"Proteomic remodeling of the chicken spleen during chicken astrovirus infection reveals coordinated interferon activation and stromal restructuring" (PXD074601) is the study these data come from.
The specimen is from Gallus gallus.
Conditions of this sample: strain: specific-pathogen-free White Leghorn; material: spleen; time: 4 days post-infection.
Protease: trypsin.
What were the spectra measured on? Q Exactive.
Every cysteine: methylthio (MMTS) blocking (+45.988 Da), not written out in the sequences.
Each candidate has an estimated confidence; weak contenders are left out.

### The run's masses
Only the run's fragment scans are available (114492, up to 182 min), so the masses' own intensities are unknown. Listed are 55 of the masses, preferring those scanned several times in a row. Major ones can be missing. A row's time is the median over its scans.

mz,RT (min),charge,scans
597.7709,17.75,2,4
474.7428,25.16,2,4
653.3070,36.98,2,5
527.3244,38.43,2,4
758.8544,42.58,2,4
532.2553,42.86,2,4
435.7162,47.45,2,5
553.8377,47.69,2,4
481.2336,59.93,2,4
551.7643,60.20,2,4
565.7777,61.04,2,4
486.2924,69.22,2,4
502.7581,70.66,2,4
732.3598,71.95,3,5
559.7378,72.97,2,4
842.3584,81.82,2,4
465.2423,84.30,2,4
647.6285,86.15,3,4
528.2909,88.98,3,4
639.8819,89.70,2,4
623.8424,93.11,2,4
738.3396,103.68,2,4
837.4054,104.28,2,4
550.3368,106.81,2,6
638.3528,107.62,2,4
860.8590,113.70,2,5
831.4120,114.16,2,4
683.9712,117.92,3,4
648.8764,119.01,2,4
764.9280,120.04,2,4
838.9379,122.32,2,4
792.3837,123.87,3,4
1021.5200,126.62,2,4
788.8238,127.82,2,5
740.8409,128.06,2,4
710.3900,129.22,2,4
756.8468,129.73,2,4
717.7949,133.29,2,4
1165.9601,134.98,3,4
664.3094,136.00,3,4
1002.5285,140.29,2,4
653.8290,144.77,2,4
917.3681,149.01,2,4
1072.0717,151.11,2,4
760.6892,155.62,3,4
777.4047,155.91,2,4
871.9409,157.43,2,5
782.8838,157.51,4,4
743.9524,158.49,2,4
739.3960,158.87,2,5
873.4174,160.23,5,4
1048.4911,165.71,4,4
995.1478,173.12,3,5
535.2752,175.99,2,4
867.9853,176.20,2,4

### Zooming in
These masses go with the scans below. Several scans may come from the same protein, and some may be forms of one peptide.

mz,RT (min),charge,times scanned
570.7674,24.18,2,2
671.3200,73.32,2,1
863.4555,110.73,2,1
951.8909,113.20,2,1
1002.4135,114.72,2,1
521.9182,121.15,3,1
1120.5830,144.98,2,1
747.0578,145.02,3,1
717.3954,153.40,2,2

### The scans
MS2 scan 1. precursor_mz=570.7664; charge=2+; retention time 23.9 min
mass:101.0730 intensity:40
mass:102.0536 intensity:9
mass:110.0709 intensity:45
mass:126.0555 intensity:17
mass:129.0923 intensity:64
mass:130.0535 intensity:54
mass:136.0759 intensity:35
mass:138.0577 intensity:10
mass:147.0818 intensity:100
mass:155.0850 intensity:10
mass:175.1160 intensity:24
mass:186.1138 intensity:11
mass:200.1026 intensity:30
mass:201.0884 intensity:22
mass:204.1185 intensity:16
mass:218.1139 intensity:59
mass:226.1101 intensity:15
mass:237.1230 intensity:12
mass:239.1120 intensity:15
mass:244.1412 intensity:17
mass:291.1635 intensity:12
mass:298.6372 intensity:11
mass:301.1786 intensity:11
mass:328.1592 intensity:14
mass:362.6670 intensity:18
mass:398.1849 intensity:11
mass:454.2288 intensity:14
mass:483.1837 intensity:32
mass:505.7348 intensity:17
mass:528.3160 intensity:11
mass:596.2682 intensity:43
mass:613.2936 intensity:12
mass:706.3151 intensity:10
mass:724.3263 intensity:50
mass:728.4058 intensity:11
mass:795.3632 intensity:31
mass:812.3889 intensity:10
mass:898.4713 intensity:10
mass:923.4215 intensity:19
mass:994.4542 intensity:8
Assigned peaks: 218.11 [y2], 239.11 [b2], 483.18 [b4], 596.27 [b5], 298.64 [b5++], 724.33 [b6], 362.67 [b6++], 795.36 [b7], 398.18 [b7++], 923.42 [b8], 994.45 [b9], 200.10 [y2-H2O], 201.09 [y2-NH3], 328.16 [y3-H2O], 706.32 [b6-H2O], 102.05 [imm. E], 110.07 [imm. H]
Top candidate: HTDELQAQAQ
Assignment confidence: confident, 99%
From: Gamma-interferon-inducible lysosomal thiol reductase (IFI30, A0A8V1AG08)

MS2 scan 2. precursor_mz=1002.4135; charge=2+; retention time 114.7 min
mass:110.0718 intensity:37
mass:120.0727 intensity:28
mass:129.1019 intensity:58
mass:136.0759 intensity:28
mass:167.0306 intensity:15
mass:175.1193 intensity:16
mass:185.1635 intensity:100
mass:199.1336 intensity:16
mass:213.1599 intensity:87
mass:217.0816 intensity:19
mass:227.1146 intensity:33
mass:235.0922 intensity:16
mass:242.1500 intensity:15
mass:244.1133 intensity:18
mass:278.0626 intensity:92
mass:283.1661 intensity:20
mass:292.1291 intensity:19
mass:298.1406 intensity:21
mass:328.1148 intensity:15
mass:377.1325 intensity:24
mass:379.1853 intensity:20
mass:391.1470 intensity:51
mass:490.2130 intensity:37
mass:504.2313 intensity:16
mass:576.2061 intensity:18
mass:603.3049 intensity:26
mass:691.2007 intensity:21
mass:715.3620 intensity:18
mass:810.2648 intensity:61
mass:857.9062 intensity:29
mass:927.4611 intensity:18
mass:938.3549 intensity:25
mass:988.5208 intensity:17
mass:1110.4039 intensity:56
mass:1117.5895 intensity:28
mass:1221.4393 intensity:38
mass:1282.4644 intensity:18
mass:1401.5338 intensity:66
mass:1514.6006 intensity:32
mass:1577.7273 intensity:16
Assigned peaks: 235.09 [y2], 810.26 [y7], 938.35 [y8], 1110.40 [y10], 1401.53 [y12], 1514.60 [y13], 213.16 [b2], 490.21 [b4], 603.30 [b5], 217.08 [y2-H2O], 1221.44 [y11-NH3], 185.16 [a2], 242.15 [int QL], 278.06 [int CQ], 292.13 [int YQ], 298.14 [int PEA], 377.13 [int VCQ], 391.15 [int CQL], 691.20 [int PEACED], 136.08 [imm. Y]
Top candidate: LVCQLYQGDKPEACEDT
Assignment confidence: fairly confident, 90%
From: Gamma-interferon-inducible lysosomal thiol reductase (IFI30, A0A8V1AG08)

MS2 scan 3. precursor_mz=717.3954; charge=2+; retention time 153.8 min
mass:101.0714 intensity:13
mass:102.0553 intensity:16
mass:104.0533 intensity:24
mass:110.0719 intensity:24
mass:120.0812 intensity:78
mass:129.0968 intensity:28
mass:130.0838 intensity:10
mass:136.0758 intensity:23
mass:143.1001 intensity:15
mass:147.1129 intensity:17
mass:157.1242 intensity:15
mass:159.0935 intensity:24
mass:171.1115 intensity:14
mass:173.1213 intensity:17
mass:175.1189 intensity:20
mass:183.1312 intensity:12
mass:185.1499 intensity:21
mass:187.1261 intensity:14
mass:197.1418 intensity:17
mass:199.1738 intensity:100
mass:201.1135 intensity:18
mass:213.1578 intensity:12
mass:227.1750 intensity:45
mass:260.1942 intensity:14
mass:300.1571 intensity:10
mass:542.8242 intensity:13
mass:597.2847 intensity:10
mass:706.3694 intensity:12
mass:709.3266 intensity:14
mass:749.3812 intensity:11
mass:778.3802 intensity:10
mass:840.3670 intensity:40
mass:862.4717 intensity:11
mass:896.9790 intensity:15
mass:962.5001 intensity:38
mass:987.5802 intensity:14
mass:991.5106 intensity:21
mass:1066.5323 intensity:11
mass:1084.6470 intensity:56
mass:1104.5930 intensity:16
Assigned peaks: 175.12 [y1], 749.38 [y6], 862.47 [y7], 991.51 [y8], 1104.59 [y9], 101.07 [imm. Q], 102.06 [imm. E], 120.08 [imm. F]
Top candidate: NTLLELFGQIER as its M+1 isotope
Assignment confidence: leaning, 75%
From: WD repeat-containing protein 37 (WDR37, E1C008), if the peptide is right

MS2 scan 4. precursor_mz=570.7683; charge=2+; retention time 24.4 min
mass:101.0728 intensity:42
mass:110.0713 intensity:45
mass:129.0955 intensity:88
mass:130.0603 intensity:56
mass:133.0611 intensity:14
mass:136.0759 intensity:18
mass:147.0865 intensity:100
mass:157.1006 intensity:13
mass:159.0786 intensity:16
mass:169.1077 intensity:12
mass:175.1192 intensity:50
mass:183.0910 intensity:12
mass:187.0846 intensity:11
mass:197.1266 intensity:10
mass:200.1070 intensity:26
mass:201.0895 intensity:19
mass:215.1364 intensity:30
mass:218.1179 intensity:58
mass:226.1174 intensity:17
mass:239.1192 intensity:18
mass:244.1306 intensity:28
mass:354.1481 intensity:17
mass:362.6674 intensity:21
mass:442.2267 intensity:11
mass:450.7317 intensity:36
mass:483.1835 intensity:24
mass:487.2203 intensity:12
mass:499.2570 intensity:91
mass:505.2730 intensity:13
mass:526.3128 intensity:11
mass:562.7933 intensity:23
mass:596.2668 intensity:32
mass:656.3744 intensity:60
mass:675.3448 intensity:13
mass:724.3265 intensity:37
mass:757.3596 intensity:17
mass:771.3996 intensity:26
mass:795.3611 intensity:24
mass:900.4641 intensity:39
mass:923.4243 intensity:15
Same precursor as scan 1. The peaks in common include scan 1's b4, b5, b6, b6++, b7 and b8.
Assigned peaks: 483.18 [b4], 596.27 [b5], 724.33 [b6], 362.67 [b6++], 795.36 [b7], 923.42 [b8], 201.09 [y2-NH3], 110.07 [imm. H]
Top candidate: HTDELQAQAQ
Assignment confidence: confident, 99%
From: Gamma-interferon-inducible lysosomal thiol reductase (IFI30, A0A8V1AG08)

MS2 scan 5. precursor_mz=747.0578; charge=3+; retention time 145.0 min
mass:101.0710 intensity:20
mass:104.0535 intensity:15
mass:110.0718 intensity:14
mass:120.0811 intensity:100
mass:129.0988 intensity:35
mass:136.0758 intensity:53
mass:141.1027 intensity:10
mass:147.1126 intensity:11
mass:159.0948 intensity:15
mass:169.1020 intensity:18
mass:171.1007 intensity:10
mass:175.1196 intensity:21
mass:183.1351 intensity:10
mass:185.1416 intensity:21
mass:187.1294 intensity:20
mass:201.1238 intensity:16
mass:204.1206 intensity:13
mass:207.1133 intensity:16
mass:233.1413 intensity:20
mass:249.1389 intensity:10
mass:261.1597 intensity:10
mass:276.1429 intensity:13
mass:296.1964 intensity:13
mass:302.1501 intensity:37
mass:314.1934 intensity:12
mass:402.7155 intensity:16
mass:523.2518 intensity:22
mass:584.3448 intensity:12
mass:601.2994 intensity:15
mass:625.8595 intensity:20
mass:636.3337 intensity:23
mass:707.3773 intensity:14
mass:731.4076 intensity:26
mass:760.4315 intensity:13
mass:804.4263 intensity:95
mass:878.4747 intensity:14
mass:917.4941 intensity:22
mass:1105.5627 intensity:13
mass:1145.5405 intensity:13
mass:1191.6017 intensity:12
Assigned peaks: 147.11 [y1], 523.25 [y5], 636.33 [y6], 707.38 [y7], 804.43 [y8], 402.72 [y8++], 917.49 [y9], 1105.56 [y11], 584.34 [b5], 731.41 [b6], 878.47 [b7], 1191.60 [b10], 261.16 [int IF], 302.15 [int GML], 601.30 [int PALGFD], 101.07 [imm. Q], 104.05 [imm. M], 120.08 [imm. F]
Top candidate: KENVIFFQQGMLPALGFDGK
Assignment confidence: confident, 99%
From: UDP-N-acetylhexosamine pyrophosphorylase (UAP1, A0A8V0YK04)

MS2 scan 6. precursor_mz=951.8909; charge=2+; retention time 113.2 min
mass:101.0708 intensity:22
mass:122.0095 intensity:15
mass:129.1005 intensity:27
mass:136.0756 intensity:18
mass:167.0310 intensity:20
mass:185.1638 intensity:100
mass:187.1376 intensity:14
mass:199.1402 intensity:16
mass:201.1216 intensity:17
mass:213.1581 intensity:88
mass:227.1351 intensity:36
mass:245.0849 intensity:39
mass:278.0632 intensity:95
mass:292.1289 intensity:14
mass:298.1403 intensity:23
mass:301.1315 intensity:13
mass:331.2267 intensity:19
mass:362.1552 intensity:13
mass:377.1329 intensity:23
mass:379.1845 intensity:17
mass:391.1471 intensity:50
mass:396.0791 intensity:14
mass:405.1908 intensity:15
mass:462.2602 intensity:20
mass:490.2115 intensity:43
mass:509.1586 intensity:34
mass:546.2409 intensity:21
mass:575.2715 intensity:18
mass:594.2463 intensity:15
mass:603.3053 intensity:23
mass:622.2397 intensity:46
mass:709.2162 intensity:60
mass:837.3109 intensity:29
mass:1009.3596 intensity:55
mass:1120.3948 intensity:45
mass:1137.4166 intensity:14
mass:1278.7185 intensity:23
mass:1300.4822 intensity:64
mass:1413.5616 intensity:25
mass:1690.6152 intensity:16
Against scan 2, the neutral mass is about 101.05 Da lighter. Recurring here: scan 2's b2, b4 and b5. Shifted by that mass: scan 2's y7 to 709.22 (y6 here), y8 to 837.31 (y7 here), y10 to 1009.36 (y9 here), y12 to 1300.48 (y11 here), y13 to 1413.56 (y12 here).
Assigned peaks: 709.22 [y6], 837.31 [y7], 1009.36 [y9], 1137.42 [y10], 1300.48 [y11], 1413.56 [y12], 1690.62 [y14], 213.16 [b2], 362.16 [b3], 490.21 [b4], 603.31 [b5], 1120.39 [y10-NH3], 185.16 [a2], 278.06 [int CQ], 292.13 [int YQ], 298.14 [int PEA], 377.13 [int VCQ], 391.15 [int CQL], 101.07 [imm. Q], 136.08 [imm. Y]
Top candidate: LVCQLYQGDKPEACED
Assignment confidence: confident, 99%
From: Gamma-interferon-inducible lysosomal thiol reductase (IFI30, A0A8V1AG08)

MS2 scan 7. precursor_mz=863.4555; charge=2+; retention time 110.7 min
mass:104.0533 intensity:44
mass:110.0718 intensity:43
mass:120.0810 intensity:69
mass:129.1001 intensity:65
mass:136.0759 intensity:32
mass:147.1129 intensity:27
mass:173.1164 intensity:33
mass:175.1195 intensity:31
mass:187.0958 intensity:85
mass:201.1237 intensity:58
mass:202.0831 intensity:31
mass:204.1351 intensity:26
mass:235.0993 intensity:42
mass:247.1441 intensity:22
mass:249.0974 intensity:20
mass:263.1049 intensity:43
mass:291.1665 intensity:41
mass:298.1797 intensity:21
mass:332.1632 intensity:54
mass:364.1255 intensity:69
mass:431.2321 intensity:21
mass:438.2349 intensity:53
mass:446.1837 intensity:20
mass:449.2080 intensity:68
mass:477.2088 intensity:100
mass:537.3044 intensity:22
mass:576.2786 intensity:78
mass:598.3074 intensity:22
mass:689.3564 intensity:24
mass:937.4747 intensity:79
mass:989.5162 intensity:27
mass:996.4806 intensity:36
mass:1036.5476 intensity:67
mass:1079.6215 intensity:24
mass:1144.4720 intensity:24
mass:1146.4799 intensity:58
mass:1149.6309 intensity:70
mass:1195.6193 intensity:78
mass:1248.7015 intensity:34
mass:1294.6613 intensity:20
Assigned peaks: 147.11 [y1], 1195.62 [y11], 598.31 [y11++], 201.12 [b2], 332.16 [b3], 431.23 [b4], 104.05 [imm. M], 110.07 [imm. H]
Top candidate: TVMVVPADGIHVIMDK as its M+1 isotope
Assignment confidence: tentative, 60%
From: Protein BCCIP homolog (BCCIP, E1BUA8), if the peptide is right

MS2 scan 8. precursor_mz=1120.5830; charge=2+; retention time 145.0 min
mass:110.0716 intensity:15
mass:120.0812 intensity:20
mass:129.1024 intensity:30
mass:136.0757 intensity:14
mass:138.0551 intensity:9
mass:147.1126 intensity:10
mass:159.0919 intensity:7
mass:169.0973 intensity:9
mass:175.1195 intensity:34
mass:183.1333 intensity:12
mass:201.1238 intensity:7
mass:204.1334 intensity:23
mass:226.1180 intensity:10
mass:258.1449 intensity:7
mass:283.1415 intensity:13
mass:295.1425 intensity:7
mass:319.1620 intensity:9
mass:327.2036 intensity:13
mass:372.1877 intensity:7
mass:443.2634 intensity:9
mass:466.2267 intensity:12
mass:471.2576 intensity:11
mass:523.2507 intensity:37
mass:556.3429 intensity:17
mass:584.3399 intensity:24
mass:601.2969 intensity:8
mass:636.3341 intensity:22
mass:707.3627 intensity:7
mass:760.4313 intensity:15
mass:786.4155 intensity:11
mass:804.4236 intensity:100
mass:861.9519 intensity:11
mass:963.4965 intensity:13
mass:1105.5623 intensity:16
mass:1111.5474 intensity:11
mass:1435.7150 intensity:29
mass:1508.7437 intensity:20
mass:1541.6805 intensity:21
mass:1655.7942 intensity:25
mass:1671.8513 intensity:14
Assigned peaks: 147.11 [y1], 204.13 [y2], 319.16 [y3], 466.23 [y4], 523.25 [y5], 636.33 [y6], 707.36 [y7], 804.42 [y8], 1105.56 [y11], 1508.74 [y14], 1655.79 [y15], 258.14 [b2], 372.19 [b3], 471.26 [b4], 584.34 [b5], 1435.72 [b12], 129.10 [y1-H2O], 786.42 [y8-H2O], 443.26 [a4], 556.34 [a5], 1111.55 [p-NH3++], 169.10 [int PA], 295.14 [int FF], 327.20 [int NVI], 601.30 [int PALGFD], 120.08 [imm. F]
Top candidate: KENVIFFQQGMLPALGFDGK as its M+1 isotope
Assignment confidence: confident, 99%
From: UDP-N-acetylhexosamine pyrophosphorylase (UAP1, A0A8V0YK04)

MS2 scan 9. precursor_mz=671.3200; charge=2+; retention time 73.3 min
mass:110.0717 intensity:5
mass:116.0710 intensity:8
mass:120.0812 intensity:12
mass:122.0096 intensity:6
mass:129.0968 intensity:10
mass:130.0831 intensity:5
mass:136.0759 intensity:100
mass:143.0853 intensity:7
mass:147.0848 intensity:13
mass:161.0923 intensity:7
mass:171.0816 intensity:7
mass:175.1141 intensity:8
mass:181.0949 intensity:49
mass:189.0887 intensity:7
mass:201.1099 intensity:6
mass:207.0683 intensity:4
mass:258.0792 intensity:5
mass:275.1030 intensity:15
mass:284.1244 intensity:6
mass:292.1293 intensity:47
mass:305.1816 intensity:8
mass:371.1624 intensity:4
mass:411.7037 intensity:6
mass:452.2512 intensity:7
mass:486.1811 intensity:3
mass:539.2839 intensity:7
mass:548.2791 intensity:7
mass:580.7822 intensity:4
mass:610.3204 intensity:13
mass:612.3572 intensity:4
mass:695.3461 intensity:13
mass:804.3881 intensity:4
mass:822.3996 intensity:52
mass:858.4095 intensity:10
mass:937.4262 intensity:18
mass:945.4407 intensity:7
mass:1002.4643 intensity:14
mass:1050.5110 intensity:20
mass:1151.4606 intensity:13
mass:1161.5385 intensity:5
Assigned peaks: 305.18 [y3], 452.25 [y4], 539.28 [y5], 610.32 [y6], 822.40 [y8], 411.70 [y8++], 937.43 [y9], 1050.51 [y10], 292.13 [b2], 804.39 [y8-H2O], 1161.54 [y11-NH3], 580.78 [y11-H2O++], 275.10 [b2-NH3], 284.12 [int PDA], 120.08 [imm. F], 136.08 [imm. Y]
Top candidate: YQIDPDASFSAK
Assignment confidence: confident, 99%
From: Non-selective voltage-gated ion channel VDAC1 (VDAC1, A0A8V0Z0Y0)

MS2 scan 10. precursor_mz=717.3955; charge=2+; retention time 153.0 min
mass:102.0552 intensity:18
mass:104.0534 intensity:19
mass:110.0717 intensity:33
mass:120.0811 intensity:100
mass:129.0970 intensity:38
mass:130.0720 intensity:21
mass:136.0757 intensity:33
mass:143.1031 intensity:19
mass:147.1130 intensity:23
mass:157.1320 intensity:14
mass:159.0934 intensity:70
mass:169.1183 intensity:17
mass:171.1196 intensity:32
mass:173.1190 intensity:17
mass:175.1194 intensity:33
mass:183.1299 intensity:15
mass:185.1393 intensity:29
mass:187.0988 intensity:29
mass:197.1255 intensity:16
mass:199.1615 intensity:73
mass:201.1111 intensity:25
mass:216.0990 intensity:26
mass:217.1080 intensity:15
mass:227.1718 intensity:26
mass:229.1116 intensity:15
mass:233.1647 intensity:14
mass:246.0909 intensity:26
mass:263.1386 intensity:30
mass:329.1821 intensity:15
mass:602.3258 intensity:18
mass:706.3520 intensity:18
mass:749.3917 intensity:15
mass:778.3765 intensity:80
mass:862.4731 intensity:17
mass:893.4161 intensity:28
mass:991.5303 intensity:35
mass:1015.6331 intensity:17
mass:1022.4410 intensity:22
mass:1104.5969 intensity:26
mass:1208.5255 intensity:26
Assigned peaks: 175.12 [y1], 602.33 [y5], 749.39 [y6], 862.47 [y7], 991.53 [y8], 1104.60 [y9], 216.10 [b2], 329.18 [b3], 102.06 [imm. E], 120.08 [imm. F]
Top candidate: NTLLELFGQIER as its M+1 isotope
Assignment confidence: confident, 99%
From: WD repeat-containing protein 37 (WDR37, E1C008)

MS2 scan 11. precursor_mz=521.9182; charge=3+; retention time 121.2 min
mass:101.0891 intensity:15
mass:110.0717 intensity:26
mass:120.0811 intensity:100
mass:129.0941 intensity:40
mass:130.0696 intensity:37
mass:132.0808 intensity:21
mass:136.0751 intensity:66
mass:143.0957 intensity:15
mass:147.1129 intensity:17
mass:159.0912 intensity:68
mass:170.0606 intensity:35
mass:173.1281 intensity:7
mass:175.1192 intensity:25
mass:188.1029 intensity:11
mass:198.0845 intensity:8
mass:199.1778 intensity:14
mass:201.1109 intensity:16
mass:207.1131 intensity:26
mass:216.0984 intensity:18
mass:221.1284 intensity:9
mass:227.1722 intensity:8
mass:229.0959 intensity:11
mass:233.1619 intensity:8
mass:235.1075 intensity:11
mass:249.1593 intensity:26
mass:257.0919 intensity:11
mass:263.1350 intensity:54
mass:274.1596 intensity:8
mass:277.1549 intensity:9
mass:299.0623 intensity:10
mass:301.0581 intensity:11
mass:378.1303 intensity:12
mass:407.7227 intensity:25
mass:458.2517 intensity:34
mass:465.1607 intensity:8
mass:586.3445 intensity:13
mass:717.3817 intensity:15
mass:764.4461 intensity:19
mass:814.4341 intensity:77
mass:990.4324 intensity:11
Assigned peaks: 175.12 [y1], 458.25 [y3], 586.34 [y4], 717.38 [y5], 814.43 [y6], 407.72 [y6++], 378.13 [int FDD], 465.16 [int SFDD], 120.08 [imm. F], 159.09 [imm. W]
Top candidate: WSFDDVPMKPWR
Assignment confidence: fairly confident, 90%
From: Protein BCCIP homolog (BCCIP, E1BUA8)

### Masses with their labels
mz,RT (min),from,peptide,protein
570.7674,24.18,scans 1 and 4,HTDELQAQAQ,IFI30
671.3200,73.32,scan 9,YQIDPDASFSAK,VDAC1
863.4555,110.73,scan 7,TVMVVPADGIHVIMDK as its M+1 isotope (uncertain),"BCCIP, if the peptide is right"
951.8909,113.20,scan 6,LVCQLYQGDKPEACED,IFI30
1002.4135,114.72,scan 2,LVCQLYQGDKPEACEDT,IFI30
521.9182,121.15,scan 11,WSFDDVPMKPWR,BCCIP
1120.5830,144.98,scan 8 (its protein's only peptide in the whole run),KENVIFFQQGMLPALGFDGK as its M+1 isotope,UAP1 (rests on one peptide)
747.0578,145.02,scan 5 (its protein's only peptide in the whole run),KENVIFFQQGMLPALGFDGK,UAP1 (rests on one peptide)
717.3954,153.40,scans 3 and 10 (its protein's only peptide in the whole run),NTLLELFGQIER as its M+1 isotope,WDR37 (rests on one peptide)

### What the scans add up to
- Scans 1, 2, 4 and 6: 3 peptides of Gamma-interferon-inducible lysosomal thiol reductase (IFI30, A0A8V1AG08). These scans cover residues 369-378 and 384-400 of its 411 residues.